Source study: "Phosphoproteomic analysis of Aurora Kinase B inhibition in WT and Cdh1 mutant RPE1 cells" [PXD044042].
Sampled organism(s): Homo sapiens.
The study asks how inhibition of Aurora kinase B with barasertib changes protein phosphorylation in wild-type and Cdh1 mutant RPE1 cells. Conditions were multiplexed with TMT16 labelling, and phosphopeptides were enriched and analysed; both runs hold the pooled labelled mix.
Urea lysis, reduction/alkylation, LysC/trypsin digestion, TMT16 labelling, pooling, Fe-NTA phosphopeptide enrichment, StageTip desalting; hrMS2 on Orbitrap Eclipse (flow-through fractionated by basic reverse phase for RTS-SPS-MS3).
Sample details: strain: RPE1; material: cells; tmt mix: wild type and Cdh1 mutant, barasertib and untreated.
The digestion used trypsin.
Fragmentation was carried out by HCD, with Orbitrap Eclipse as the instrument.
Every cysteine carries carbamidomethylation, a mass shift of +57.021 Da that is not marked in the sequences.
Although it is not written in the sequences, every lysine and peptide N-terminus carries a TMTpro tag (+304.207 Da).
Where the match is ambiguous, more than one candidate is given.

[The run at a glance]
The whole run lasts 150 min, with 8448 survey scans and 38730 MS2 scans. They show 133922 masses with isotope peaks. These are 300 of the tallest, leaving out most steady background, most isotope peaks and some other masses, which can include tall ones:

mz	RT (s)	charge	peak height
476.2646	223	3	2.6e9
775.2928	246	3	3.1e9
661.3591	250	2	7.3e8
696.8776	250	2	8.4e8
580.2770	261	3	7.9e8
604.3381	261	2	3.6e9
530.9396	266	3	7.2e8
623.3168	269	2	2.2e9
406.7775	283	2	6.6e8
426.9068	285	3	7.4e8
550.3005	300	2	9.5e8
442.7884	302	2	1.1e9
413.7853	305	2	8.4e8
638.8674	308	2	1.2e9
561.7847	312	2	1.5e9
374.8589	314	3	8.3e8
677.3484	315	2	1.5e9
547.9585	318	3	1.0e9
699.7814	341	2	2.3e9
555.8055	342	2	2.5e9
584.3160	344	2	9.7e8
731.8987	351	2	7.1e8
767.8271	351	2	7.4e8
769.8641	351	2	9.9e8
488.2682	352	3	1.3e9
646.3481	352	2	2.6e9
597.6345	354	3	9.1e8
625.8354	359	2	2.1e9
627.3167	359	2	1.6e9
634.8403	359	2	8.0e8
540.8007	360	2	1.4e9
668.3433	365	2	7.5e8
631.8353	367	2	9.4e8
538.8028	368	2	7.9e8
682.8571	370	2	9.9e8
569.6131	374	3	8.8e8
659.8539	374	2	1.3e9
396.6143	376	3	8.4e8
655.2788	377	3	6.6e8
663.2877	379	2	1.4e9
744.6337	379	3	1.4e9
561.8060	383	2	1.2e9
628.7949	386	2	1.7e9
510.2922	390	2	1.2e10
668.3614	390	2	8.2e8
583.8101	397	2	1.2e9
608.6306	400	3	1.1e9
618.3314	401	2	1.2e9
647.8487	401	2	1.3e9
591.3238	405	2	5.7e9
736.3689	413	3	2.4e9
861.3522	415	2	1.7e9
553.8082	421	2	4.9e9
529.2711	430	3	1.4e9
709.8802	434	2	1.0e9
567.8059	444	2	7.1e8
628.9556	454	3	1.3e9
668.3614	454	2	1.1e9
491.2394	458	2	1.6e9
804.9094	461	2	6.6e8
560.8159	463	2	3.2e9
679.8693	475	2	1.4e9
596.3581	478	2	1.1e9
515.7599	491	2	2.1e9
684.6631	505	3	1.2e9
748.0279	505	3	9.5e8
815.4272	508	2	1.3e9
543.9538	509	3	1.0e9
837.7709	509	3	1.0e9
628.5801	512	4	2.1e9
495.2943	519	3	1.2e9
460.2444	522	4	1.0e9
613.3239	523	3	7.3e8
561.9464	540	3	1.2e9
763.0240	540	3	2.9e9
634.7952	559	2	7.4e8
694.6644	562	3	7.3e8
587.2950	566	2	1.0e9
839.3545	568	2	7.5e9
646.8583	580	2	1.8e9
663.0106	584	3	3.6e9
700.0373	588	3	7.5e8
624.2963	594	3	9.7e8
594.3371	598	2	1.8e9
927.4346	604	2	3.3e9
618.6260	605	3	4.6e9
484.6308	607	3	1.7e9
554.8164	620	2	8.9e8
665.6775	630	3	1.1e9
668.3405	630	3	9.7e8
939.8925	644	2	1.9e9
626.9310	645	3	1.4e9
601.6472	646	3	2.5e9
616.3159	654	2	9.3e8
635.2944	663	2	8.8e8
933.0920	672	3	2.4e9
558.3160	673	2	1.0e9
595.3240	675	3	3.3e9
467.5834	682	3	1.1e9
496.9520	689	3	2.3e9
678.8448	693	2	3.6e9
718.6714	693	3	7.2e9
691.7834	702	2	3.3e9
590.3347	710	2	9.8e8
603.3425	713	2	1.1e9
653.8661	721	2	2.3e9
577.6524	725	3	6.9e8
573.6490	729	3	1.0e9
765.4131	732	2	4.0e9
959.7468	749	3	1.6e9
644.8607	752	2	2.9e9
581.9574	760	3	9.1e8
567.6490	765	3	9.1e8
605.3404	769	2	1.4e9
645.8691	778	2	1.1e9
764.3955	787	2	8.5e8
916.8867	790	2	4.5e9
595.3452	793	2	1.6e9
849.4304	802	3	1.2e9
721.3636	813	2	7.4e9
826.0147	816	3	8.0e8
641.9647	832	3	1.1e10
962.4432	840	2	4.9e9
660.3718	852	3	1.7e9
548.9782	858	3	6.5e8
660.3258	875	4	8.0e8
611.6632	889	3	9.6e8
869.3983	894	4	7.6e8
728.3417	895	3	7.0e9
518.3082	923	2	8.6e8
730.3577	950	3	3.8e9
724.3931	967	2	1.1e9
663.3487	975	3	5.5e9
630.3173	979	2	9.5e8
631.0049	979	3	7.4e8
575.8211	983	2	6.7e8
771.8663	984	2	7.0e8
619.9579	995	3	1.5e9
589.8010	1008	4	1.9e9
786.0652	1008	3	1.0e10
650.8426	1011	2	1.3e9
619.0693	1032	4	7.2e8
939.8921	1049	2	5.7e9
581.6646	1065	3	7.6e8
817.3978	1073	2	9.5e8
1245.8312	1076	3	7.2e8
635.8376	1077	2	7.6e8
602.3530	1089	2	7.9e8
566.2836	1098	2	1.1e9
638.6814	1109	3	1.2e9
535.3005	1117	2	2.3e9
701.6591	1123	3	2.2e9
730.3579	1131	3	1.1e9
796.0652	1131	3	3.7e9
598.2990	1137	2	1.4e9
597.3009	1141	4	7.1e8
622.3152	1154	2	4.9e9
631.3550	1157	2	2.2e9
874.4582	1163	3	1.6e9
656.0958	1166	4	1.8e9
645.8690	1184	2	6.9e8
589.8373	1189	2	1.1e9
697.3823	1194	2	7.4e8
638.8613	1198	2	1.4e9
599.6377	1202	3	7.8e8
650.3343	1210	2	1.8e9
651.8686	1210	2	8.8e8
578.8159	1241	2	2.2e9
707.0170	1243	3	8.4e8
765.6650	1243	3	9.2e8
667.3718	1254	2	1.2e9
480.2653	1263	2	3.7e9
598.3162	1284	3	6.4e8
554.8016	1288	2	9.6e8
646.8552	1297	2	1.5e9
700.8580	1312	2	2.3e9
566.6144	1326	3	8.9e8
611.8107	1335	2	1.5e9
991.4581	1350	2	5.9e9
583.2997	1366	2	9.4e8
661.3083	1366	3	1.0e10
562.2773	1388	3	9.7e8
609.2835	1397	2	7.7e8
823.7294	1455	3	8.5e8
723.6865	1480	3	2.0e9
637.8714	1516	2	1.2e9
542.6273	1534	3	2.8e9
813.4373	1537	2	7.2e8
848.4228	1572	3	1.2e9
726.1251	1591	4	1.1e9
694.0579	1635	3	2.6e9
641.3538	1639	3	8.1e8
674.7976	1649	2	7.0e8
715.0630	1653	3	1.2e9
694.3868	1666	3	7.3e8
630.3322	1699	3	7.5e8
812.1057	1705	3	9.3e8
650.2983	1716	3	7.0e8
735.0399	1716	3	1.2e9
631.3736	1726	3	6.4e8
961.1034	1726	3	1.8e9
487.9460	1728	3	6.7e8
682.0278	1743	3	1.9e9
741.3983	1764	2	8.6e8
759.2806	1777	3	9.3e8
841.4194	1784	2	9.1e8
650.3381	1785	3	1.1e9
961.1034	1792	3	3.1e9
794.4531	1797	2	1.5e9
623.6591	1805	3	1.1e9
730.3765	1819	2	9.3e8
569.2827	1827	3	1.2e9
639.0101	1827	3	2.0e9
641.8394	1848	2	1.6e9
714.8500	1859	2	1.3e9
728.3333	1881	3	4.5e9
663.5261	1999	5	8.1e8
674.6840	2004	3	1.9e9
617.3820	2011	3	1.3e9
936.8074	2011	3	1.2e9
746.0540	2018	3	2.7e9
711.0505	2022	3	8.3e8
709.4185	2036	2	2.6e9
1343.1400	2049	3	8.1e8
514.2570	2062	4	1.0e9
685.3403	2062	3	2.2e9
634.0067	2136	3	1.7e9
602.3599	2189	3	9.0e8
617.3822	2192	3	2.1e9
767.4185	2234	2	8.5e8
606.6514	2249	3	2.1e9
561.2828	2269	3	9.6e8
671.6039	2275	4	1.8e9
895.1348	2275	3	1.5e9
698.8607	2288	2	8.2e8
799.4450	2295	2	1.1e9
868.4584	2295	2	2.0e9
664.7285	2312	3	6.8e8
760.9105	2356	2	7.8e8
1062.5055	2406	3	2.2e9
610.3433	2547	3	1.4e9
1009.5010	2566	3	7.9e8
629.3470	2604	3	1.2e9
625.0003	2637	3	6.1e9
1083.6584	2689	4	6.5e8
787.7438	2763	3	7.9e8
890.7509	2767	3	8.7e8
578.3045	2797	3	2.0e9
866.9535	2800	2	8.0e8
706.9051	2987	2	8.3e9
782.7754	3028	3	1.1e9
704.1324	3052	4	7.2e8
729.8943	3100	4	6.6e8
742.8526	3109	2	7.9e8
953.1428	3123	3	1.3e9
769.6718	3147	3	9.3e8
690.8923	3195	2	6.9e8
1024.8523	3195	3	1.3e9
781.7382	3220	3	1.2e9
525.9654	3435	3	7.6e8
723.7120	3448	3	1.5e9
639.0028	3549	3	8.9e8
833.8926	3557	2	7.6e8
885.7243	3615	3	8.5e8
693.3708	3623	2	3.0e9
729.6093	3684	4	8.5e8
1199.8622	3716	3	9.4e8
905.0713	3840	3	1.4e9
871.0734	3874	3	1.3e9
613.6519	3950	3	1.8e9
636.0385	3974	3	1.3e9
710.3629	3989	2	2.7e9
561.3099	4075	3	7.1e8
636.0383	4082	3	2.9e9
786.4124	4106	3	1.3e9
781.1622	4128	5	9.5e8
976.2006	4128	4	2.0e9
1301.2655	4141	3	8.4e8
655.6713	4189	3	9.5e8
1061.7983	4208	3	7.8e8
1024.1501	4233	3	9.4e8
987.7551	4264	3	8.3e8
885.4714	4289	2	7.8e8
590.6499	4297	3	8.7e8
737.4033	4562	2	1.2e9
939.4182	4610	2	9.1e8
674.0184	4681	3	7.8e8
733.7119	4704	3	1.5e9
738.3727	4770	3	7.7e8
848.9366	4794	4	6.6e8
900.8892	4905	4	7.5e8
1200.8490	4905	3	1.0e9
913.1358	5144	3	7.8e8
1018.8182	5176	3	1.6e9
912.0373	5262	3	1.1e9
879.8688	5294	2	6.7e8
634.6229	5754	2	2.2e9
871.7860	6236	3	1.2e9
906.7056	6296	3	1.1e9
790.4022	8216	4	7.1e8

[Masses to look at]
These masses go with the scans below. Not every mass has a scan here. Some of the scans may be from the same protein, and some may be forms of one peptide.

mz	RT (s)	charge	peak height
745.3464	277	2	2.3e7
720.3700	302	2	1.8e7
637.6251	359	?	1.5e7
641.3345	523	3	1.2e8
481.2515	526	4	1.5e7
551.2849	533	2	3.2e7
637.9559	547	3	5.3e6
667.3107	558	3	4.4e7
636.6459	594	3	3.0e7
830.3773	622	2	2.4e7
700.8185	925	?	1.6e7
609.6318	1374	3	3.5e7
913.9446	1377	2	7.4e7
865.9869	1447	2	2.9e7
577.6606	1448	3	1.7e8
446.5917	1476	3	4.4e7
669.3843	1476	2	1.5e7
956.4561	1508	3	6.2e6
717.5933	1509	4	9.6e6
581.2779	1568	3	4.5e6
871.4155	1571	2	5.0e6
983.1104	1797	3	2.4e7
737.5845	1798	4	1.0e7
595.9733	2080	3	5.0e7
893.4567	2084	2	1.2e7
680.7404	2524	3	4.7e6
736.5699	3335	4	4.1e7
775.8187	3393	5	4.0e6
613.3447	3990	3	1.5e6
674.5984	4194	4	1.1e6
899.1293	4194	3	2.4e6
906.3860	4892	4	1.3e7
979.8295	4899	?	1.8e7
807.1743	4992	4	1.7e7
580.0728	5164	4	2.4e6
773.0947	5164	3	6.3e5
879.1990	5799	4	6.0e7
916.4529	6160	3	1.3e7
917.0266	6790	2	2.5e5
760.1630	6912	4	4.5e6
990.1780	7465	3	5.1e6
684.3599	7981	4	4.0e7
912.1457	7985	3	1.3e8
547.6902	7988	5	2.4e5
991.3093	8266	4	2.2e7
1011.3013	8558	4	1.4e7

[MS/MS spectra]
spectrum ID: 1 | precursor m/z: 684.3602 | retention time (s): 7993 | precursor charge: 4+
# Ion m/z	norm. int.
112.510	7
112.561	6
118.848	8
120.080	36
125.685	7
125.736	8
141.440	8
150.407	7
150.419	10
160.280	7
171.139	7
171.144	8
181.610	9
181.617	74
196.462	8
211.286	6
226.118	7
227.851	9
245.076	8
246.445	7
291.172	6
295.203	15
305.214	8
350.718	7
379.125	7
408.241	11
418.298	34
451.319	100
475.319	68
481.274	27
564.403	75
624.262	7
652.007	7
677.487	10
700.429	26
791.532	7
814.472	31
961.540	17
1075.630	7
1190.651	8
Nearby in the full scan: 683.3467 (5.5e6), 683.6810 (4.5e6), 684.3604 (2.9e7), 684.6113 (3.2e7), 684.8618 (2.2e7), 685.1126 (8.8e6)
Explained peaks: y1 +K (451.319), y2 +L (564.403), y3 +L (677.487), y4 +N (791.532), b1 +L (418.298), b2 +G (475.319), b4 +PQ (700.429), b5 +N (814.472), b6 +F (961.540), internal-PQ (226.118), internal-DE (245.076), imm(F) (120.080), tag ion (305.214)
Peptide candidates:
1. LGPQNFIDETS(ph)DIENLLK, 60%
2. LGPQNFIDET(ph)SDIENLLK, 35%
From: Ribosome biogenesis protein BMS1 homolog (BMS1, Q14692)

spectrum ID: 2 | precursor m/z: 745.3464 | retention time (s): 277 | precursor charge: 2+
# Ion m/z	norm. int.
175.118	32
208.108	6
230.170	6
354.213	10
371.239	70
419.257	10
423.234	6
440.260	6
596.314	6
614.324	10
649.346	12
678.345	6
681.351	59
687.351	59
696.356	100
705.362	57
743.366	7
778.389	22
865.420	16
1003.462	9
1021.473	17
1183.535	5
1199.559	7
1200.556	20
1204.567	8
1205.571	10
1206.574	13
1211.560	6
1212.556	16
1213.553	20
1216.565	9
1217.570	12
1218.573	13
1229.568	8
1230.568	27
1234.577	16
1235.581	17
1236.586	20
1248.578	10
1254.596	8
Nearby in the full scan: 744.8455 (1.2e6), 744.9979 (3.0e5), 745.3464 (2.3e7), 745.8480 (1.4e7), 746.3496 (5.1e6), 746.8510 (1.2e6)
Explained peaks: y1 +R (175.118), y3 +PV (371.239), b1 +N (419.257), b3 +TE (649.346), b4 +E (778.389), b5 +S (865.420), y3-NH3 (354.213), y4-H3PO4 (440.260), y6-H3PO4 (614.324), y7-H3PO4 (743.366), b7-H3PO4 (1021.473), prec-H3PO4 2+ (696.356)
Peptide candidates:
1. NTEESSS(ph)PVR, 98%
From: Zinc finger CCCH domain-containing protein 13 (ZC3H13, Q5T200)

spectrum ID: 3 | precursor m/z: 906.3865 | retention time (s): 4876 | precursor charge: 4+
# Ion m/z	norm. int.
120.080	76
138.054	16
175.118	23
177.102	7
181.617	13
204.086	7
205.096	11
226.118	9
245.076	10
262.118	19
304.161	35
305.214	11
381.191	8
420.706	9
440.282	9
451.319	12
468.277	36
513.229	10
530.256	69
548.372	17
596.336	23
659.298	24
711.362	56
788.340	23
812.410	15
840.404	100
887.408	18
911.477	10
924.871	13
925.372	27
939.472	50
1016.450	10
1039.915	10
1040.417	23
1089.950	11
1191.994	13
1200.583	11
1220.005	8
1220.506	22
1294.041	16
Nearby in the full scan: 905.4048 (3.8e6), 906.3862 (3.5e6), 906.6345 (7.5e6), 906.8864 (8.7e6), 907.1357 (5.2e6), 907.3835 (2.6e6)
Explained peaks: no ion series assigned
Peptide candidates: not identified

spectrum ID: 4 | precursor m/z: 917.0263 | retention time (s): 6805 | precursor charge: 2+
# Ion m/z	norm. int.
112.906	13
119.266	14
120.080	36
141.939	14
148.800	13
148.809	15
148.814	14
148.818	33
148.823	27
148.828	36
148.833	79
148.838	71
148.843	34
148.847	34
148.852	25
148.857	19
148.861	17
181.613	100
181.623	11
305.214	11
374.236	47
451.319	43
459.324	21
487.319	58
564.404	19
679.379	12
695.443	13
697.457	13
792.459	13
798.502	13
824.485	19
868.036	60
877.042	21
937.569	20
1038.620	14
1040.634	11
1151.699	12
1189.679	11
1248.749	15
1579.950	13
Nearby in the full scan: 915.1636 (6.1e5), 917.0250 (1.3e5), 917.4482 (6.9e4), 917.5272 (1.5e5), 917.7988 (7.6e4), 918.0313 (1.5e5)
Explained peaks: y1 +K (451.319), y2 +L (564.404), y3 +M (695.443), y4 +E (824.485), y5 +I (937.569), y6 +T (1038.620), y7 +I (1151.699), y8 +P (1248.749), b2-H3PO4 (487.319), b4-H3PO4 (697.457), b5-H3PO4 (798.502), b7-H3PO4 (1040.634), prec-H3PO4 2+ (868.036), tag ion (305.214)
Peptide candidates:
1. S(ph)LPITIEMLK, 99%
From: Phosphatase and actin regulator 4 (PHACTR4, Q8IZ21)

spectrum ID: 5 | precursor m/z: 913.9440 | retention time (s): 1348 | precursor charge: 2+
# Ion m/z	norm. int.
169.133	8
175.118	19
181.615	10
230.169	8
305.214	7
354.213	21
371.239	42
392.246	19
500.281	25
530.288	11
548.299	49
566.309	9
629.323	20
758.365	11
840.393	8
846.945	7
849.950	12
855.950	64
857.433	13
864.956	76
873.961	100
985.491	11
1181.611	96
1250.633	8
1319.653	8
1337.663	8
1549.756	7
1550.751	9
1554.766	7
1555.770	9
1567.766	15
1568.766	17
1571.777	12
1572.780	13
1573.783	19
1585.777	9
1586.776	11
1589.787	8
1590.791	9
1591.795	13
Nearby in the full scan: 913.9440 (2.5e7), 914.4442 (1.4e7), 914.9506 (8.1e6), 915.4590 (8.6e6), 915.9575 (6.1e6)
Explained peaks: y1 +R (175.118), y3 +PV (371.239), y4 +E (500.281), y5 +E (629.323), y6 +E (758.365), y7 +V (857.433), y8 +Q (985.491), y10 +PV (1181.611), b1 +S (392.246), y3-NH3 (354.213), y11-H3PO4 (1250.633), y12-H3PO4 (1337.663), b3-H3PO4 (548.299), prec-H3PO4 2+ (864.956), tag ion (305.214)
Peptide candidates:
1. SSS(ph)PVQVEEEPVR, 95%
From: Phosphatase and actin regulator 4 (PHACTR4, Q8IZ21)

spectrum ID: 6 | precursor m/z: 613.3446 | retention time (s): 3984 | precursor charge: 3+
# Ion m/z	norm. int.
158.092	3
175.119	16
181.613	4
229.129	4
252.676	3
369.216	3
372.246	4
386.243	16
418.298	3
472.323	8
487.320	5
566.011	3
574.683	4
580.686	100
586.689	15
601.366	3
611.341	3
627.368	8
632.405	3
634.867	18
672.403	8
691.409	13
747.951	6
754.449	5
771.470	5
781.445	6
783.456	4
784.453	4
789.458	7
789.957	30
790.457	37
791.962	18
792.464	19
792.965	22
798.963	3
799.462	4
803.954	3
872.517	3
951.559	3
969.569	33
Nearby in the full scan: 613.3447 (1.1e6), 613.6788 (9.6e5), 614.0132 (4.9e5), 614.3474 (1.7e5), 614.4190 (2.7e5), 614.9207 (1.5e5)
Explained peaks: y1 +R (175.119), y4 +LLA (472.323), y5 +E (601.366), y6 +A (672.403), y7 +V (771.470), y7 2+ (386.243), y8 +T (872.517), y9 +P (969.569), y11 2+ +QR (627.368), b1 +L (418.298), y1-NH3 (158.092), y2-NH3 (229.129), y7-NH3 (754.449), y9-H2O (951.559), b2-H3PO4 (487.320), b9-H3PO4 2+ (634.867), b10-H3PO4 2+ (691.409), b11-H3PO4 2+ (747.951), prec-H3PO4 3+ (580.686), internal-PTVAEL (611.341)
Peptide candidates:
1. LS(ph)QRPTVAELLAR, 99%
From: Phosphatase and actin regulator 4 (PHACTR4, Q8IZ21)

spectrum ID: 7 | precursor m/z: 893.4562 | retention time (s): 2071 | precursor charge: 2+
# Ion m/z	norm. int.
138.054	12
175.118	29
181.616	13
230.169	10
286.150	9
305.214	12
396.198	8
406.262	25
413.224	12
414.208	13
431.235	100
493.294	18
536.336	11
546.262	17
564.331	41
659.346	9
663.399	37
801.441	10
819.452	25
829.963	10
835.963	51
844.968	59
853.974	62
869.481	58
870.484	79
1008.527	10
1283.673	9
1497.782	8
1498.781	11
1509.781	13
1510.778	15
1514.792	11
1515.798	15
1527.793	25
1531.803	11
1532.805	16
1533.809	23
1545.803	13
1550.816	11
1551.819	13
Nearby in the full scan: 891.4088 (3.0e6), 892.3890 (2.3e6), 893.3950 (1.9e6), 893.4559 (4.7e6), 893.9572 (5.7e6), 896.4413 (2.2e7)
Explained peaks: y1 +R (175.118), y3 +QQ (431.235), y4 +D (546.262), y5 +L (659.346), y7 +PL (869.481), b1 +T (406.262), b2 +S (493.294), b3 +A (564.331), b4 +V (663.399), y2-NH3 (286.150), y3-H2O (413.224), y3-NH3 (414.208), b6-H3PO4 (819.452), a3 (536.336), tag ion (305.214)
Peptide candidates:
1. TSAVSS(ph)PLLDQQR, 90%
2. TSAVS(ph)SPLLDQQR, 10%
From: Zinc finger CCCH domain-containing protein 13 (ZC3H13, Q5T200)

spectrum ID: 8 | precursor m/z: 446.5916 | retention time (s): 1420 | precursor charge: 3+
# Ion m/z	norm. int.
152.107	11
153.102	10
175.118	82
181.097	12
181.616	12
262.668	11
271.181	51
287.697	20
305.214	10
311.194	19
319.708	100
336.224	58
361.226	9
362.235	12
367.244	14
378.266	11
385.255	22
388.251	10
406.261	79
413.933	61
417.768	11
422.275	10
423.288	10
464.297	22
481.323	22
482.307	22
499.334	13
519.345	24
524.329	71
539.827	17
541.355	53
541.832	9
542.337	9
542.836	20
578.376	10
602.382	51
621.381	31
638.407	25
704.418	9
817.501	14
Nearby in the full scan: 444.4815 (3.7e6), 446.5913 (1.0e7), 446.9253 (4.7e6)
Explained peaks: y1 +R (175.118), y4 +PLR (541.355), y4 2+ (271.181), y5 +P (638.407), y5 2+ (319.708), b1 +T (406.261), b2 +L (519.345), y4-NH3 (524.329), y4-NH3 2+ (262.668), y5-NH3 (621.381), y5-NH3 2+ (311.194), y6-H3PO4 2+ (361.226), y7-H3PO4 2+ (417.768), b3-H3PO4 (602.382), a1 (378.266), prec-H3PO4 3+ (413.933), internal-PLR (367.244), internal-PPLR (464.297), tag ion (305.214)
Peptide candidates:
1. TLT(ph)PPLRR, 99%
From: Zinc finger CCCH domain-containing protein 13 (ZC3H13, Q5T200)

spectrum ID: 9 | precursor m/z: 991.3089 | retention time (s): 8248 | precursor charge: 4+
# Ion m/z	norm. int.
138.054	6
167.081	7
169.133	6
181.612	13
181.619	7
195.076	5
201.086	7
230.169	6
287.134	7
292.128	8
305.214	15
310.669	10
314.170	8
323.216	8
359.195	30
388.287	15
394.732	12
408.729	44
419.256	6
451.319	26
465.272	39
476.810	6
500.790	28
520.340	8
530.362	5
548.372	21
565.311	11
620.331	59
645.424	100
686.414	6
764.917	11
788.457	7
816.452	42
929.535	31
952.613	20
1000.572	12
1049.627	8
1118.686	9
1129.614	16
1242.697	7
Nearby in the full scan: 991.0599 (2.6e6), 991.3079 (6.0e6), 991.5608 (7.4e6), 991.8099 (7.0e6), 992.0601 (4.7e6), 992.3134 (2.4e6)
Explained peaks: y1 +K (451.319), y2 +P (548.372), y3 +P (645.424), y3 2+ (323.216), y6 +PPL (952.613), y6 2+ (476.810), b1 +N (419.256), b3 +SN (620.331), b5 +PV (816.452), b6 +I (929.535), b7 +A (1000.572), b8 +E (1129.614), b9 +L (1242.697), y2-H2O (530.362), y8-H3PO4 (1118.686), a5 (788.457), internal-AE (201.086), internal-SQA (287.134), internal-IAE (314.170), internal-SK (520.340), tag ion (305.214)
Peptide candidates:
1. NSNPVIAELSQAINSGTLLSKPS(ph)PPLPPK, 80%
From: Phosphatase and actin regulator 4 (PHACTR4, Q8IZ21), if the peptide is right

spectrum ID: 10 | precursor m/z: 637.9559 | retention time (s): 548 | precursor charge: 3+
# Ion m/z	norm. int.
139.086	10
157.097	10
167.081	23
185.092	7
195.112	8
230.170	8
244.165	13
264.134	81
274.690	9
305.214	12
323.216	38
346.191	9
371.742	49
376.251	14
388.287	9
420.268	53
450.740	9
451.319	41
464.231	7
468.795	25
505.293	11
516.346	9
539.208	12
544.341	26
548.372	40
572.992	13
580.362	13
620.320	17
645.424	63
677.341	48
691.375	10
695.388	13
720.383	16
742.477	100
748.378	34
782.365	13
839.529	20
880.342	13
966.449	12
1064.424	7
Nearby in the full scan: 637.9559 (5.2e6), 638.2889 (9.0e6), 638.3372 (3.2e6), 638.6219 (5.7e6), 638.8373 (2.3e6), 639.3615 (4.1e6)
Explained peaks: no ion series assigned
Peptide candidates: no reliable match

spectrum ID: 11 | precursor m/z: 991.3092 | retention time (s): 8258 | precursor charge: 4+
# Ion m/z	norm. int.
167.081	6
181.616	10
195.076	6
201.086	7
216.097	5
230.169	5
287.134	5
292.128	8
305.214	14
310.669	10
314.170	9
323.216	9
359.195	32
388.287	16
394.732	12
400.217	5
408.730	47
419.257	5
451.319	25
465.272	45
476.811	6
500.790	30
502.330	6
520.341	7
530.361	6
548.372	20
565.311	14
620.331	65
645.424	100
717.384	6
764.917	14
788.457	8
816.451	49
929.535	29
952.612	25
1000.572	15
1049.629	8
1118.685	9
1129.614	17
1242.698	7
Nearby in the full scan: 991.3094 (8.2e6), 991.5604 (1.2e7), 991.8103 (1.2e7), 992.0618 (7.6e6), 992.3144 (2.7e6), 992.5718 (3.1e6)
Explained peaks: y1 +K (451.319), y2 +P (548.372), y3 +P (645.424), y3 2+ (323.216), y6 +PPL (952.612), y6 2+ (476.811), b1 +N (419.257), b3 +SN (620.331), b4 +P (717.384), b5 +V (816.451), b6 +I (929.535), b7 +A (1000.572), b8 +E (1129.614), b9 +L (1242.698), y2-H2O (530.361), y8-H3PO4 (1118.685), a5 (788.457), internal-AE (201.086), internal-SQ (216.097), internal-SQA (287.134), internal-IAE (314.170), internal-LSQA (400.217), internal-SK-H2O (502.330), internal-SK (520.341), tag ion (305.214)
Peptide candidates:
1. NSNPVIAELSQAINSGTLLSKPS(ph)PPLPPK, 80%
From: Phosphatase and actin regulator 4 (PHACTR4, Q8IZ21), if the peptide is right

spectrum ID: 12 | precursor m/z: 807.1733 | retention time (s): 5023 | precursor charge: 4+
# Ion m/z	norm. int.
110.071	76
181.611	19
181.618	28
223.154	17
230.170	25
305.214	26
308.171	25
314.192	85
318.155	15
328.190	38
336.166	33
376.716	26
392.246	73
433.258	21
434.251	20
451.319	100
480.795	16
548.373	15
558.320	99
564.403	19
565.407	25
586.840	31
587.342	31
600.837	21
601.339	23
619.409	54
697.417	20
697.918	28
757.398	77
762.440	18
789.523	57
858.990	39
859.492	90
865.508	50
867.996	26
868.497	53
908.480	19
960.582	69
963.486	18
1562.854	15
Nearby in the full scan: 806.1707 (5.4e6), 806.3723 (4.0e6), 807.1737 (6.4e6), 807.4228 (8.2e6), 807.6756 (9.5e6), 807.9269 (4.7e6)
Explained peaks: y1 +K (451.319), y3 +PA (619.409), y6 +PPF (960.582), y6 2+ (480.795), b1 +S (392.246), b6 (963.486), y10-H3PO4 2+ (697.417), y13-H3PO4 2+ (858.990), b3-H3PO4 (558.320), b6-H3PO4 (865.508), b9-H3PO4 2+ (600.837), internal-PTH-H2O (318.155), internal-PTH (336.166), imm(H) (110.071), tag ion (305.214), b9-H3PO4 2+ M+1 (601.339), y10-H3PO4 2+ M+1 (697.918)
Peptide candidates:
1. SPS(ph)PPLPTHIPPEPPRT(ph)PPFPAK, 90%
From: Phosphatase and actin regulator 4 (PHACTR4, Q8IZ21)

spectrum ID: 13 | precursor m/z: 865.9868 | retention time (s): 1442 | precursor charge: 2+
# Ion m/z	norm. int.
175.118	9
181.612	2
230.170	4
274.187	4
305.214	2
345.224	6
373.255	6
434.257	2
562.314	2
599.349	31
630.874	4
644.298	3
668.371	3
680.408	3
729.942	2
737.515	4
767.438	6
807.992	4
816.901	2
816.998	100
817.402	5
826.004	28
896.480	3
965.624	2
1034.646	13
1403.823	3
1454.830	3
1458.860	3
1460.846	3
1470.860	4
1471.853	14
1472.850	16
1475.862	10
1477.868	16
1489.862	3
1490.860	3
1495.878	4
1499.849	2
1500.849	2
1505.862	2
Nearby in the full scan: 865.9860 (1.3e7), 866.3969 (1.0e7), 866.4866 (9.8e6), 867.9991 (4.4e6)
Explained peaks: y1 +R (175.118), y2 +V (274.187), y3 +V (373.255), y5 +PE (599.349), b1 +K (737.515), b3 +EV (965.624), y6-H3PO4 (668.371), y7-H3PO4 (767.438), y8-H3PO4 (896.480), b4-H3PO4 (1034.646), b6-H3PO4 2+ (630.874), b7-H3PO4 2+ (680.408), b8-H3PO4 2+ (729.942), prec-H3PO4 2+ (816.998), tag ion (305.214)
Peptide candidates:
1. KEVS(ph)PEVVR, 99%
From: Zinc finger CCCH domain-containing protein 13 (ZC3H13, Q5T200)

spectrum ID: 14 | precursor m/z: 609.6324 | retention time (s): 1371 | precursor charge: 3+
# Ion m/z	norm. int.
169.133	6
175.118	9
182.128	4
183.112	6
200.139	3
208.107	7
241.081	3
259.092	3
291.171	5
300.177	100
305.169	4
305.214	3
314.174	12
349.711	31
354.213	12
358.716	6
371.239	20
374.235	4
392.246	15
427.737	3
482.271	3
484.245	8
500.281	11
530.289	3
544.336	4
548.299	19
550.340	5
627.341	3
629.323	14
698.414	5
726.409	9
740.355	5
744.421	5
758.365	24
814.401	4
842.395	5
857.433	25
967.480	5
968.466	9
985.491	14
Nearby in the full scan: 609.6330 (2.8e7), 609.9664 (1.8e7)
Same neutral mass as scan 5, at another charge and at about the same time. The peaks in common include that scan's b1, y1, y3, y4, y5, y6, y7 and y8.
Explained peaks: y1 +R (175.118), y3 +PV (371.239), y4 +E (500.281), y5 +E (629.323), y6 +E (758.365), y7 +V (857.433), y8 +Q (985.491), b1 +S (392.246), b5 (842.395), y3-NH3 (354.213), y4-H2O (482.271), y6-H2O (740.355), y8-H2O (967.480), y8-NH3 (968.466), y8-H2O 2+ (484.245), b3-H3PO4 (548.299), b5-H3PO4 (744.421), a5 (814.401), internal-EE-H2O (241.081), internal-EE (259.092), tag ion (305.214)
Peptide candidates:
1. SSS(ph)PVQVEEEPVR, 85%
2. SS(ph)SPVQVEEEPVR, 15%
From: Phosphatase and actin regulator 4 (PHACTR4, Q8IZ21)

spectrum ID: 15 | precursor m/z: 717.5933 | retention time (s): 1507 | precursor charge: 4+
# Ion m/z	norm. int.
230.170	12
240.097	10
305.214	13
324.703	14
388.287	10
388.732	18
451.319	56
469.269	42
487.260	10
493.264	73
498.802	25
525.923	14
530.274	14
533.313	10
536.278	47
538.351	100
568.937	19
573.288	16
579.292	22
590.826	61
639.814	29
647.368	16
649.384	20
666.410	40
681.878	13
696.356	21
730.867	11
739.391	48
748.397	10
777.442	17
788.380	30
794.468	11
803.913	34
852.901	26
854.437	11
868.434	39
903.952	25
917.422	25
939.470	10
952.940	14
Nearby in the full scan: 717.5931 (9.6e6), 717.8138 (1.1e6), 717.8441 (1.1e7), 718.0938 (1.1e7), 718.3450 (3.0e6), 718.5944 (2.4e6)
Explained peaks: y1 +K (451.319), y2 +S (538.351), y3 +Q (666.410), y4 +Q (794.468), b4 2+ (498.802), b6 2+ +S(ph)D (639.814), b7 2+ +I (696.356), y3-NH3 (649.384), y3-H2O 2+ (324.703), y4-NH3 (777.442), y4-H2O 2+ (388.732), b5-H3PO4 2+ (533.313), b6-H3PO4 2+ (590.826), b7-H3PO4 2+ (647.368), b8-H3PO4 2+ (730.867), b9-H3PO4 2+ (788.380), b11-H3PO4 2+ (917.422), b12-H3PO4 2+ (952.940), tag ion (305.214)
Peptide candidates:
1. SKGDS(ph)DIS(ph)DEEAAQQSK, 90%
2. S(ph)KGDSDIS(ph)DEEAAQQSK, 10%
From: Zinc finger CCCH domain-containing protein 13 (ZC3H13, Q5T200)

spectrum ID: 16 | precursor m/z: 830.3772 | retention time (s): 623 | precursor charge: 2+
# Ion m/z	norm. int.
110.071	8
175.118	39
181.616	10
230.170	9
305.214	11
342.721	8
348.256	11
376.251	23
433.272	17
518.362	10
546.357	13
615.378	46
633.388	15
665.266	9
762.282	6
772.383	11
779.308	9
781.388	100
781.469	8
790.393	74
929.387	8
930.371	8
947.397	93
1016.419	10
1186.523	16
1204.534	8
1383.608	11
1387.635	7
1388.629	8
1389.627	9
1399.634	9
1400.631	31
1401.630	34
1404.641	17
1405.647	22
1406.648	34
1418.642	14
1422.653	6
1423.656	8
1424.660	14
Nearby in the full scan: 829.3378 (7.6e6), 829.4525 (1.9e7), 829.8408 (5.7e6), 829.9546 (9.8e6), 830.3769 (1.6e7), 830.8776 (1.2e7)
Explained peaks: y1 +R (175.118), y5 (665.266), y6 +N (779.308), y8 +PA (947.397), b1 +A (376.251), b2 +G (433.272), b3 +L (546.357), y6-NH3 (762.282), y8-H2O (929.387), y8-NH3 (930.371), y9-H3PO4 (1016.419), y11-H3PO4 (1186.523), b4-H3PO4 (615.378), a1 (348.256), a3 (518.362), prec-H3PO4 2+ (781.388), tag ion (305.214)
Peptide candidates:
1. AGLS(ph)PANCQSDR, 99%
From: Ribosome biogenesis protein BMS1 homolog (BMS1, Q14692)

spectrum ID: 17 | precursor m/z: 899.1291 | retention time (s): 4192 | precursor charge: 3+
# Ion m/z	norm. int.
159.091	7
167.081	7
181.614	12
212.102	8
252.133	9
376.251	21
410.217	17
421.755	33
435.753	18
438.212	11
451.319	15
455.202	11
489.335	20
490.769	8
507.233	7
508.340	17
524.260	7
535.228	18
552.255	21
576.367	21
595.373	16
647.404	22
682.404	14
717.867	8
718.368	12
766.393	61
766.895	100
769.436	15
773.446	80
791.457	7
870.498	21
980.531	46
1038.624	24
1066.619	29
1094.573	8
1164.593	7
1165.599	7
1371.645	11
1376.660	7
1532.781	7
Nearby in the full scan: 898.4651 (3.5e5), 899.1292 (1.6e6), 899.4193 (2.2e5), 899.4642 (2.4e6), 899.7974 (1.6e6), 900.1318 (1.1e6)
Explained peaks: y1 +K (451.319), y2 +G (508.340), y3 +S (595.373), y4 +S (682.404), y5 +S (769.436), y7 +PN (980.531), y7 2+ (490.769), y8 +N (1094.573), y11 2+ +PGW (717.867), y12 2+ +P (766.393), b1 +A (376.251), b2 +L (489.335), b3 +S (576.367), b4 +A (647.404), b9 (1164.593), b6-H3PO4 (773.446), b7-H3PO4 (870.498), b9-H3PO4 (1066.619), internal-NP (212.102), internal-PPG (252.133), internal-PPGW (438.212), internal-PGWN (455.202), internal-PPGWN (552.255), imm(W) (159.091), y11 2+ M+1 (718.368), y12 2+ M+1 (766.895), b9 M+1 (1165.599)
Peptide candidates:
1. ALSAGS(ph)PPVPPGWNPNSSSGK, 99%
From: Homeobox protein DLX-1 (DLX1, P56177)

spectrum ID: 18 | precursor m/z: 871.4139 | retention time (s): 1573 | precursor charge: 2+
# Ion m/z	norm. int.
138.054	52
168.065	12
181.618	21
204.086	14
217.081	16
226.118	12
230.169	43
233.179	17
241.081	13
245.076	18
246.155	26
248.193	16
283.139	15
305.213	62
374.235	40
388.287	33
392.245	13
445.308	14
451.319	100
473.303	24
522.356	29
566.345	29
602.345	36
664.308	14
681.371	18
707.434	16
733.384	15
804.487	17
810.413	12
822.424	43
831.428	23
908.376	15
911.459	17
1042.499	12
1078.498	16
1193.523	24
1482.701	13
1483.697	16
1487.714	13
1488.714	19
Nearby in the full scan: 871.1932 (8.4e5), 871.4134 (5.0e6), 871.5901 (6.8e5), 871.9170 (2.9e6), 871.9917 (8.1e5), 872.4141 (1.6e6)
Explained peaks: y1 +K (451.319), y2 +D (566.345), y3 +D (681.371), y4 +E (810.413), y5 +T (911.459), y6 +M (1042.499), b2-H3PO4 (473.303), b3-H3PO4 (602.345), b4-H3PO4 (733.384), b7-H3PO4 (1078.498), b8-H3PO4 (1193.523), prec-H3PO4 2+ (822.424), tag ion (305.213)
Peptide candidates:
1. S(ph)VEMTEDDK, 99%
From: Serine/threonine-protein kinase WNK3 (WNK3, Q9BYP7)

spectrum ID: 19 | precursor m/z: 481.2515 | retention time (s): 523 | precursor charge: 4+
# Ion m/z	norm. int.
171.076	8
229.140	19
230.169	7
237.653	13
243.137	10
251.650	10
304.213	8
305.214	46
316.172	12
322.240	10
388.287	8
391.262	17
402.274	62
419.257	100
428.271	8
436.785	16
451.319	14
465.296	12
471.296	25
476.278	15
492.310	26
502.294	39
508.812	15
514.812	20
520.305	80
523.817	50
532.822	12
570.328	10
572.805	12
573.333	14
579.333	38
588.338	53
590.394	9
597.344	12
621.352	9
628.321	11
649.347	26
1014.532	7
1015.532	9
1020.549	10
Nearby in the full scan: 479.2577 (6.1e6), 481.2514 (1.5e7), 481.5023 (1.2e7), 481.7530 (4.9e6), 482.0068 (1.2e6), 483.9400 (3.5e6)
Explained peaks: y1 +K (451.319), y2 2+ +R (304.213), y4 2+ +PV (402.274), y7 2+ +SSS(ph) (572.805), b1 +N (419.257), b2 +T (520.305), b3 +E (649.347), y2-NH3 (590.394), y5-H3PO4 2+ (436.785), y7-H3PO4 2+ (523.817), y8-H3PO4 2+ (588.338), y8-H2O 2+ (628.321), b2-H2O (502.294), a1 (391.262), a2 (492.310), a3 (621.352), tag ion (305.214)
Peptide candidates:
1. NTEESSS(ph)PVRK, 95%
From: Zinc finger CCCH domain-containing protein 13 (ZC3H13, Q5T200)

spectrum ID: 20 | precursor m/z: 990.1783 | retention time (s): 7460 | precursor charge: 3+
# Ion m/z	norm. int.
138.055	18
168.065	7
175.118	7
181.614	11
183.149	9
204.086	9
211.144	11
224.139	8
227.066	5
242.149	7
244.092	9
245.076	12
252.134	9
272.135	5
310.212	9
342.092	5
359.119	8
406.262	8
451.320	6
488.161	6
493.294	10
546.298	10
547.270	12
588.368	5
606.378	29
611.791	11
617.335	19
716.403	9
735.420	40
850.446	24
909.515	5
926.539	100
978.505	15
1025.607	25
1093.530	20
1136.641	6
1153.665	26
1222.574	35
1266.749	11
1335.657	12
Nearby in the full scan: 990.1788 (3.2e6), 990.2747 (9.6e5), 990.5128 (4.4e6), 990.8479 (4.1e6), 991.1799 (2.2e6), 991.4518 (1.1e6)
Explained peaks: y1 +R (175.118), y5 (546.298), y6 +A (617.335), y7 +V (716.403), y9 +PL (926.539), y10 +V (1025.607), y11 +Q (1153.665), y12 +L (1266.749), b1 +T (406.262), b2 +S (493.294), b3 +I (606.378), b4 +E (735.420), b5 +D (850.446), b6 +Q (978.505), b7 +D (1093.530), b8 +E (1222.574), b9 +L (1335.657), y2-NH3 (272.135), y9-NH3 (909.515), y11-NH3 (1136.641), b3-H2O (588.368), internal-PL-CO (183.149), internal-PL (211.144), internal-ED-H2O (227.066), internal-LQ (242.149), internal-DQ (244.092), internal-ED (245.076), internal-VPL (310.212), internal-DQD (359.119), internal-EDQD (488.161)
Peptide candidates:
1. TSIEDQDELSS(ph)LLQVPLVAGTVNR, 55%
2. TSIEDQDELS(ph)SLLQVPLVAGTVNR, 45%
From: Eukaryotic translation initiation factor 6 (EIF6, P56537)

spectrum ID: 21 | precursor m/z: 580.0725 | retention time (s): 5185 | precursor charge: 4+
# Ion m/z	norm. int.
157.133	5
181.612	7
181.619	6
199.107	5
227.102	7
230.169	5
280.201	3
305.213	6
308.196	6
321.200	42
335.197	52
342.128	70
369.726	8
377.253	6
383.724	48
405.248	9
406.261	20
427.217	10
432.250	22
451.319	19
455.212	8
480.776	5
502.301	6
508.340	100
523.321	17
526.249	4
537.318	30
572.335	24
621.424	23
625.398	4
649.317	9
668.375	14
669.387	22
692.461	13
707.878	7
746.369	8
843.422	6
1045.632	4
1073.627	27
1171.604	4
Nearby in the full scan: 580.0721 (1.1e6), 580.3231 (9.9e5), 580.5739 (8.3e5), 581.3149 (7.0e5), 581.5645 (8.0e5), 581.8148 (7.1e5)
Explained peaks: y1 +K (451.319), y2 +G (508.340), y3 +L (621.424), y4 +A (692.461), b1 +T (406.261), b8 (1171.604), b3-H3PO4 (572.335), b4-H3PO4 (669.387), b8-H3PO4 (1073.627), internal-PPI (308.196), internal-PED (342.128), internal-PPPI (405.248), internal-IPED (455.212), internal-PPPPI (502.301), internal-PEDIA (526.249), internal-PPIPED (649.317), tag ion (305.213)
Peptide candidates:
1. TPS(ph)PPPPIPEDIALGK, 99%
From: Zinc finger CCCH domain-containing protein 13 (ZC3H13, Q5T200)

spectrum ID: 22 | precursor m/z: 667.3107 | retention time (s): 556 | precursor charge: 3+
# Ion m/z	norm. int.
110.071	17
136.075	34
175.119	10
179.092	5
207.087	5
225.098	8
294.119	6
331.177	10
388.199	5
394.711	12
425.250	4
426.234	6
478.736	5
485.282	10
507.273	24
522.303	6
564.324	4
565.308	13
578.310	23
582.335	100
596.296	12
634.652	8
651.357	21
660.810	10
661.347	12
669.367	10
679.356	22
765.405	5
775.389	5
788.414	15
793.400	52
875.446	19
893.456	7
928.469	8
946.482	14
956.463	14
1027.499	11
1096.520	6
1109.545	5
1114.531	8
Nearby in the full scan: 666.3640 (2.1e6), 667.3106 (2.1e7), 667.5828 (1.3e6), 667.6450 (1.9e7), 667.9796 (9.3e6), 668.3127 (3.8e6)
Explained peaks: y1 +R (175.119), y4 +PVN (485.282), y5 +P (582.335), b2 +SD (507.273), b3 +A (578.310), b4 +T (679.356), b5 +N (793.400), b6 +Y (956.463), b7 +A (1027.499), b8 +S (1114.531), y5-NH3 (565.308), y6-H3PO4 (651.357), y7-H3PO4 (788.414), y7-H3PO4 2+ (394.711), y8-H3PO4 (875.446), y9-H3PO4 (946.482), y10-H3PO4 (1109.545), b4-H2O (661.347), b5-H2O (775.389), b8-H2O (1096.520), b10-H3PO4 2+ (660.810), a5 (765.405), a6 (928.469), prec-H3PO4 3+ (634.652), internal-SH-H2O (207.087), internal-SH (225.098), imm(H) (110.071), imm(Y) (136.075)
Peptide candidates:
1. SDATNYASHS(ph)PPVNR, 99%
From: AMSH-like protease (STAMBPL1, Q96FJ0)

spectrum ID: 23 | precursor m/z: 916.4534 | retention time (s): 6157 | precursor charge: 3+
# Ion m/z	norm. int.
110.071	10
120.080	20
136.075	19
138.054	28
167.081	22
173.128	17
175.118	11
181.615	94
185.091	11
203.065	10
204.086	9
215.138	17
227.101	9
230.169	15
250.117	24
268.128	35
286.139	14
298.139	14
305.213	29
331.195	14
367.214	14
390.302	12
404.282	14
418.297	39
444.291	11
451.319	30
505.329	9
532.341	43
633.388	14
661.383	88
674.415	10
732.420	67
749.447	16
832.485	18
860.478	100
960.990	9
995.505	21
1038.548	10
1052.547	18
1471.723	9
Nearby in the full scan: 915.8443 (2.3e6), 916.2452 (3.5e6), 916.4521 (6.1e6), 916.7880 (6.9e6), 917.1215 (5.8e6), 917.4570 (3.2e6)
Explained peaks: b1 +L (418.297), b2 +N (532.341), b3 +E (661.383), b4 +A (732.420), b5 +Q (860.478), y2-H2O (215.138), a1 (390.302), a3 (633.388), a5 (832.485), internal-PS-H2O (167.081), internal-PS (185.091), internal-DS (203.065), internal-PST-H2O (268.128), internal-PST (286.139), tag ion (305.213)
Peptide candidates:
1. LNEAQPSTIATSMRDSLIDS(ph)LT, 60%
From: Eukaryotic translation initiation factor 6 (EIF6, P56537), if the peptide is right

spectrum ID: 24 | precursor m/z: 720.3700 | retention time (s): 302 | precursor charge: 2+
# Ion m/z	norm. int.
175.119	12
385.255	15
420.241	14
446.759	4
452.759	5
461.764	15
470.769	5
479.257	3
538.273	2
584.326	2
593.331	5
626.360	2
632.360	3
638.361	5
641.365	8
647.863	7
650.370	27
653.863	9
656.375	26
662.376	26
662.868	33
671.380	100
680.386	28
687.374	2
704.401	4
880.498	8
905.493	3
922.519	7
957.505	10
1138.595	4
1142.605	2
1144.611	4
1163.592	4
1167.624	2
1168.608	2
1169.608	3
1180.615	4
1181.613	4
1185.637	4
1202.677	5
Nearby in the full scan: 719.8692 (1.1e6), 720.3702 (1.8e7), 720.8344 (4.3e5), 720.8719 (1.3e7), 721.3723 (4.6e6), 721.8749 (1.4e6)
Explained peaks: y1 +R (175.119), y3 +PI (385.255), b1 +D (420.241), b3 +QR (704.401), y6-H3PO4 (638.361), y8-H3PO4 (922.519), y8-H3PO4 2+ (461.764), b3-NH3 (687.374), b6-H3PO4 (957.505), b6-H3PO4 2+ (479.257), b8-H3PO4 (1167.624), b8-H3PO4 2+ (584.326), prec-H3PO4 2+ (671.380)
Peptide candidates:
1. DQRPSS(ph)PIR, 90%
2. DQRPS(ph)SPIR, 5%
From: Zinc finger CCCH domain-containing protein 13 (ZC3H13, Q5T200)

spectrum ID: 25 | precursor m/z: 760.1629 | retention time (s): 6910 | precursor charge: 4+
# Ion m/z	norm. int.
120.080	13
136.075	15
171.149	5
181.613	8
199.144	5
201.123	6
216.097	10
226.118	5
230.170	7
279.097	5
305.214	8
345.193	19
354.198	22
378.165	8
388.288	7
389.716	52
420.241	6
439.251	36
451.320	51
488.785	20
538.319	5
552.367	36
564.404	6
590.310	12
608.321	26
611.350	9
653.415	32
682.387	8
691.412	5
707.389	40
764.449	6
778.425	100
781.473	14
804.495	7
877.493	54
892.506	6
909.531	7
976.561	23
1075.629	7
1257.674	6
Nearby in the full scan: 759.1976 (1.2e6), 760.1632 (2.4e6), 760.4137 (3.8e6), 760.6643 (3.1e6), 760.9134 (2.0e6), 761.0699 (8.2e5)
Explained peaks: y1 +K (451.320), y2 +T (552.367), y3 +T (653.415), y4 +Q (781.473), y5 +Q (909.531), y8 +NSF (1257.674), b1 +D (420.241), b3 +ST (608.321), b4 +V (707.389), b5 +A (778.425), b6 +V (877.493), b7 +V (976.561), b8 +V (1075.629), y4-NH3 (764.449), y5-NH3 (892.506), b3-H2O (590.310), internal-VV-CO (171.149), internal-VV (199.144), internal-TV (201.123), internal-TN (216.097), internal-YD (279.097), internal-VYD (378.165), imm(F) (120.080), imm(Y) (136.075), tag ion (305.214)
Peptide candidates:
1. DSTVAVVVYDITNVNSFQQTTK, 99%
From: Ras-related protein Rab-6A (RAB6A, P20340)

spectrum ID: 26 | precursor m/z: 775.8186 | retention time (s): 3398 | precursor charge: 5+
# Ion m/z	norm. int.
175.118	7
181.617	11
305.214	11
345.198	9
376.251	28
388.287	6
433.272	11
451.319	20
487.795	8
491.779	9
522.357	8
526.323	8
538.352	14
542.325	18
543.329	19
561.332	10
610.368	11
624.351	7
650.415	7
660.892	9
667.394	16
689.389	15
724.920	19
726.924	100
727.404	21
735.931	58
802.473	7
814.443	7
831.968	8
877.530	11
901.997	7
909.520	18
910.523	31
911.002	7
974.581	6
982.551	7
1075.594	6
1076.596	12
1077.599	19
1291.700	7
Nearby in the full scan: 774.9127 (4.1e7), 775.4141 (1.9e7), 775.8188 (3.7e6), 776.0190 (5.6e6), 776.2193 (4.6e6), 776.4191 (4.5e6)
Explained peaks: y1 +R (175.118), b1 +Q (433.272), b2 +Q (561.332), b3 +Q (689.389), b4 +L (802.473), y11-H2O 2+ (974.581), tag ion (305.214)
Peptide candidates:
1. QQQLES(ph)EQFLFFEDQLKKQELAR, 60%
From: AMSH-like protease (STAMBPL1, Q96FJ0), if the peptide is right

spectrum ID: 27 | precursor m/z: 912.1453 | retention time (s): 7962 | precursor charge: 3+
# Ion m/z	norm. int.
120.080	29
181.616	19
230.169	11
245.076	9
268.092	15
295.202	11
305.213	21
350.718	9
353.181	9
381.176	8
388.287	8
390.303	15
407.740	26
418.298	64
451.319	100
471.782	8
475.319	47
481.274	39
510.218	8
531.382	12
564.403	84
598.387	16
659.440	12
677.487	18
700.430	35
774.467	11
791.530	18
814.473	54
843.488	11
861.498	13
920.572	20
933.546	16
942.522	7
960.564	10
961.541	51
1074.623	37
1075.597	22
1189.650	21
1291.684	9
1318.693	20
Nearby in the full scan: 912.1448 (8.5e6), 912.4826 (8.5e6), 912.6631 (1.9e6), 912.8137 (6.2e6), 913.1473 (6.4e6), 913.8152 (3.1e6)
Explained peaks: y1 +K (451.319), y2 +L (564.403), y3 +L (677.487), y4 +N (791.530), y5 +E (920.572), b1 +L (418.298), b2 +G (475.319), b4 +PQ (700.430), b5 +N (814.473), b6 +F (961.541), b7 +I (1074.623), b8 +D (1189.650), b9 +E (1318.693), a1 (390.303), a6 (933.546), internal-DE (245.076), imm(F) (120.080), tag ion (305.213)
Peptide candidates:
1. LGPQNFIDETS(ph)DIENLLK, 75%
2. LGPQNFIDET(ph)SDIENLLK, 20%
From: Ribosome biogenesis protein BMS1 homolog (BMS1, Q14692)

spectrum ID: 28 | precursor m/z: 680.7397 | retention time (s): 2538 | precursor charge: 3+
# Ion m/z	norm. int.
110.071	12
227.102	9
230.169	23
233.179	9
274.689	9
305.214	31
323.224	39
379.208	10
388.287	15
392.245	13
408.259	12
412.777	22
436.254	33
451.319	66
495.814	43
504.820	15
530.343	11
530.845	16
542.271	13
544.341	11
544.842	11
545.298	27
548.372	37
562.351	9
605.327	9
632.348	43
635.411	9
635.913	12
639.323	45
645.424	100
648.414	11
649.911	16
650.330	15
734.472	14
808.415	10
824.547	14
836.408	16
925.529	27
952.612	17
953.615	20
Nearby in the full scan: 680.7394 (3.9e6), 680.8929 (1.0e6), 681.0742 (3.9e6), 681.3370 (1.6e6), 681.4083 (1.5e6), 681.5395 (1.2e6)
Explained peaks: y1 +K (451.319), y2 +P (548.372), y2 2+ (274.689), y3 +P (645.424), y6 +PPL (952.612), b1 +S (392.245), b2 +K (824.547), b2 2+ (412.777), b4-H3PO4 2+ (495.814), b5-H3PO4 2+ (544.341), tag ion (305.214), b5-H3PO4 2+ M+1 (544.842), y6 M+1 (953.615)
Peptide candidates:
1. SKPS(ph)PPLPPK, 99%
From: Phosphatase and actin regulator 4 (PHACTR4, Q8IZ21)

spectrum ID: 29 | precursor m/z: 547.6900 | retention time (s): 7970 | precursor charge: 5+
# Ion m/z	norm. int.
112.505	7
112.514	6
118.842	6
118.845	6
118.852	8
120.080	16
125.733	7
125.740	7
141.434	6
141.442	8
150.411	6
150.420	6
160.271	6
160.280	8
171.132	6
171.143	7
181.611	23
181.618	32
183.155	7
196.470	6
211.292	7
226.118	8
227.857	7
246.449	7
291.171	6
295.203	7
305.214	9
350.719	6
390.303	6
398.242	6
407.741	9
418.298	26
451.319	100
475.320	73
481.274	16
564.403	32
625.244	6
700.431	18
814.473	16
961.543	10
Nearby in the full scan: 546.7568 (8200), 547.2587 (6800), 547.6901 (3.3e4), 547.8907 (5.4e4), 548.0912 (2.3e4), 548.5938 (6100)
Explained peaks: y1 +K (451.319), y2 +L (564.403), b1 +L (418.298), b2 +G (475.320), b4 +PQ (700.431), b5 +N (814.473), b6 +F (961.543), a1 (390.303), internal-PQ (226.118), imm(F) (120.080), tag ion (305.214)
Peptide candidates:
1. LGPQNFIDETS(ph)DIENLLK, 55%
2. LGPQNFIDET(ph)SDIENLLK, 35%
From: Ribosome biogenesis protein BMS1 homolog (BMS1, Q14692)

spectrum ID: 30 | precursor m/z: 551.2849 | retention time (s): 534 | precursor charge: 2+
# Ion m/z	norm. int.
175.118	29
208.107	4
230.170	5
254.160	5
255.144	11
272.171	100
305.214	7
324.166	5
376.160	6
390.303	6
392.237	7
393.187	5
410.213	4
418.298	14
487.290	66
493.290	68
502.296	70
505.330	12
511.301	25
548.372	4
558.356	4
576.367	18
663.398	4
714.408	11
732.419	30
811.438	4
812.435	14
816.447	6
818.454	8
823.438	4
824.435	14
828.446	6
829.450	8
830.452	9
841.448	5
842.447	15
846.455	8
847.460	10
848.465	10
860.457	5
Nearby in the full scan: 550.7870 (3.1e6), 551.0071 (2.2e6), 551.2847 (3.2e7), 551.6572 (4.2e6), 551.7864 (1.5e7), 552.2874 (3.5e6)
Explained peaks: y1 +R (175.118), y2 +P (272.171), b1 +L (418.298), b2 +S (505.330), b3 +A (576.367), b4 +S (663.398), y2-H2O (254.160), y2-NH3 (255.144), b3-H2O (558.356), b5-H3PO4 (732.419), a1 (390.303), a3 (548.372), prec-H3PO4 2+ (502.296), tag ion (305.214)
Peptide candidates:
1. LSASS(ph)PR, 50%
2. ISASS(ph)PR, 50%
From: Zinc finger MYND domain-containing protein 11 (ZMYND11, Q15326) (or a close relative)

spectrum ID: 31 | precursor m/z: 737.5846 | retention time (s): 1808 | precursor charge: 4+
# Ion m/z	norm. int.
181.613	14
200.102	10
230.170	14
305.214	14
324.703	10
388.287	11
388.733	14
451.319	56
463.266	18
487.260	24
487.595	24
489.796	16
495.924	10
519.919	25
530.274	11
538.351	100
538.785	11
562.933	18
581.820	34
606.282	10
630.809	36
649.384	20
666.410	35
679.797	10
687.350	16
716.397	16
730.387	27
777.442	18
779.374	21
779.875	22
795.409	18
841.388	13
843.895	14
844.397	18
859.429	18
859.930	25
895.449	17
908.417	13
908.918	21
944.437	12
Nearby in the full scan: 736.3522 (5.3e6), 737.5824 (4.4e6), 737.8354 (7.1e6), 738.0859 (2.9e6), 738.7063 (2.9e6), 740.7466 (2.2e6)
Compared with scan 15, this peptide measures about 79.97 Da heavier. Recurring here: scan 15's y1, y2 and y3. Moved by the same mass, divided by the ion's charge: scan 15's b4 2+ to 538.785, b6 2+ to 679.797.
Explained peaks: y1 +K (451.319), y2 +S (538.351), y3 +Q (666.410), b4 2+ (538.785), b6 2+ +S(ph)D (679.797), y3-NH3 (649.384), y3-H2O 2+ (324.703), y4-NH3 (777.442), y4-H2O 2+ (388.733), b4-H3PO4 2+ (489.796), b4-NH3 2+ (530.274), b6-H3PO4 2+ (630.809), b7-H3PO4 2+ (687.350), internal-AQ (200.102), tag ion (305.214)
Peptide candidates:
1. S(ph)KGDS(ph)DIS(ph)DEEAAQQSK, 85%
From: Zinc finger CCCH domain-containing protein 13 (ZC3H13, Q5T200)

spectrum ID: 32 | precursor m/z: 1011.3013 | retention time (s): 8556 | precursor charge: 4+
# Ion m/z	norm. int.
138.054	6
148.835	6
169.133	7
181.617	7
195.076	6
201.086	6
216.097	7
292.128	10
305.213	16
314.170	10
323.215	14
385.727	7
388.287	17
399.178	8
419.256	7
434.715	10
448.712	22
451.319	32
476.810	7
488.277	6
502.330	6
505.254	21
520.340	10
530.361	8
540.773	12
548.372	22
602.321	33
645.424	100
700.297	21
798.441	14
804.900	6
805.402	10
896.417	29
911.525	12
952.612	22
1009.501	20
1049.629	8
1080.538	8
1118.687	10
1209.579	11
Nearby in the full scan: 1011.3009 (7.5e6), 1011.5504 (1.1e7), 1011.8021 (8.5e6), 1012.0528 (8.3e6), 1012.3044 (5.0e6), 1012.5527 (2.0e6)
Compared with scan 28, the neutral mass is about 2001.98 Da heavier. Shared peaks include scan 28's y1, y2, y3 and y6.
Explained peaks: y1 +K (451.319), y2 +P (548.372), y3 +P (645.424), y3 2+ (323.215), y6 +PPL (952.612), y6 2+ (476.810), b1 +N (419.256), b3 +S(ph)N (700.297), b5 +PV (896.417), b6 +I (1009.501), b7 +A (1080.538), b8 +E (1209.579), y2-H2O (530.361), y8-H3PO4 (1118.687), b2-H3PO4 (488.277), b3-H3PO4 (602.321), b5-H3PO4 (798.441), b6-H3PO4 (911.525), internal-AE (201.086), internal-SQ (216.097), internal-IAE (314.170), internal-SK-H2O (502.330), internal-SK (520.340), tag ion (305.213)
Peptide candidates:
1. NS(ph)NPVIAELSQAINSGTLLSKPS(ph)PPLPPK, 80%
From: Phosphatase and actin regulator 4 (PHACTR4, Q8IZ21), if the peptide is right

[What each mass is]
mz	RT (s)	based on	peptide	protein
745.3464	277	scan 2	NTEESSS(ph)PVR	ZC3H13
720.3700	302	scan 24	DQRPSS(ph)PIR (site uncertain)	ZC3H13
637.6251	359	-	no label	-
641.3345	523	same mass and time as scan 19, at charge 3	NTEESSS(ph)PVRK	ZC3H13
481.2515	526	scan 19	NTEESSS(ph)PVRK	ZC3H13
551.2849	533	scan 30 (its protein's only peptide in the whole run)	LSASS(ph)PR (I or L uncertain)	ZMYND11 (or a close relative) (rests on one peptide)
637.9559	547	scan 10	no label	-
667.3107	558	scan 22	SDATNYASHS(ph)PPVNR	STAMBPL1
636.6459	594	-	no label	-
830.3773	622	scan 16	AGLS(ph)PANCQSDR	BMS1
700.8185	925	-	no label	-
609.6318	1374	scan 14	SSS(ph)PVQVEEEPVR (site uncertain)	PHACTR4
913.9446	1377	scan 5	SSS(ph)PVQVEEEPVR	PHACTR4
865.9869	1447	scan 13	KEVS(ph)PEVVR	ZC3H13
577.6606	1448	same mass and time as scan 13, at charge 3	KEVS(ph)PEVVR	ZC3H13
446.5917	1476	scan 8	TLT(ph)PPLRR	ZC3H13
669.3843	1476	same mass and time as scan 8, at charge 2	TLT(ph)PPLRR	ZC3H13
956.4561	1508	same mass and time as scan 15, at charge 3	SKGDS(ph)DIS(ph)DEEAAQQSK (site uncertain)	ZC3H13
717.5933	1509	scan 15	SKGDS(ph)DIS(ph)DEEAAQQSK (site uncertain)	ZC3H13
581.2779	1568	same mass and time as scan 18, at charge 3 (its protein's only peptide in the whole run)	S(ph)VEMTEDDK	WNK3 (rests on one peptide)
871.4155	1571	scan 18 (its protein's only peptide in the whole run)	S(ph)VEMTEDDK	WNK3 (rests on one peptide)
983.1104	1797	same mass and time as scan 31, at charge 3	S(ph)KGDS(ph)DIS(ph)DEEAAQQSK	ZC3H13
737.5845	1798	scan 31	S(ph)KGDS(ph)DIS(ph)DEEAAQQSK	ZC3H13
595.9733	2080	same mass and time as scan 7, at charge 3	TSAVSS(ph)PLLDQQR (site uncertain)	ZC3H13
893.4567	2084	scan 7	TSAVSS(ph)PLLDQQR (site uncertain)	ZC3H13
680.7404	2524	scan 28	SKPS(ph)PPLPPK	PHACTR4
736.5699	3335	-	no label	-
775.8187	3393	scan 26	QQQLES(ph)EQFLFFEDQLKKQELAR (uncertain)	STAMBPL1, if the peptide is right
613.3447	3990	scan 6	LS(ph)QRPTVAELLAR	PHACTR4
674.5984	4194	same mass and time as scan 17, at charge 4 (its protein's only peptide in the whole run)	ALSAGS(ph)PPVPPGWNPNSSSGK	DLX1 (rests on one peptide)
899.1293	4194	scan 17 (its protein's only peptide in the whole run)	ALSAGS(ph)PPVPPGWNPNSSSGK	DLX1 (rests on one peptide)
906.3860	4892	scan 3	no label	-
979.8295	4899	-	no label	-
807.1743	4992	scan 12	SPS(ph)PPLPTHIPPEPPRT(ph)PPFPAK	PHACTR4
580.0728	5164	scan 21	TPS(ph)PPPPIPEDIALGK	ZC3H13
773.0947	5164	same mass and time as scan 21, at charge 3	TPS(ph)PPPPIPEDIALGK	ZC3H13
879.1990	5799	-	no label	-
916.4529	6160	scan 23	LNEAQPSTIATSMRDSLIDS(ph)LT (uncertain)	EIF6, if the peptide is right
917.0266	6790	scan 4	S(ph)LPITIEMLK	PHACTR4
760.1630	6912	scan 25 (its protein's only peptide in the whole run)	DSTVAVVVYDITNVNSFQQTTK	RAB6A (rests on one peptide)
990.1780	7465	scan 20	TSIEDQDELSS(ph)LLQVPLVAGTVNR (site uncertain)	EIF6
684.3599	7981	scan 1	LGPQNFIDETS(ph)DIENLLK (site uncertain)	BMS1
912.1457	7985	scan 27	LGPQNFIDETS(ph)DIENLLK (site uncertain)	BMS1
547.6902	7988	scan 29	LGPQNFIDETS(ph)DIENLLK (site uncertain)	BMS1
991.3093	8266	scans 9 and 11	NSNPVIAELSQAINSGTLLSKPS(ph)PPLPPK (uncertain)	PHACTR4, if the peptide is right
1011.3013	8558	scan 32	NS(ph)NPVIAELSQAINSGTLLSKPS(ph)PPLPPK (uncertain)	PHACTR4, if the peptide is right

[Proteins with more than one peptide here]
- Scans 1, 16, 27 and 29: 2 peptides of Ribosome biogenesis protein BMS1 homolog (BMS1, Q14692). These scans cover residues 549-560 and 629-646 of its 1282 residues.
- Scans 2, 7, 8, 13, 15, 19, 21, 24 and 31: 8 peptides of Zinc finger CCCH domain-containing protein 13 (ZC3H13, Q5T200). These scans cover residues 104-114, 195-203, 237-249, 263-278, 362-369, 638-646 and 1010-1026 of its 1668 residues.
- Scans 4, 5, 6, 12, 14 and 28: 5 peptides of Phosphatase and actin regulator 4 (PHACTR4, Q8IZ21). These scans cover residues 116-128, 288-297, 342-364, 464-473 and 627-639 of its 702 residues. Scans 9, 11 and 32 may belong here too.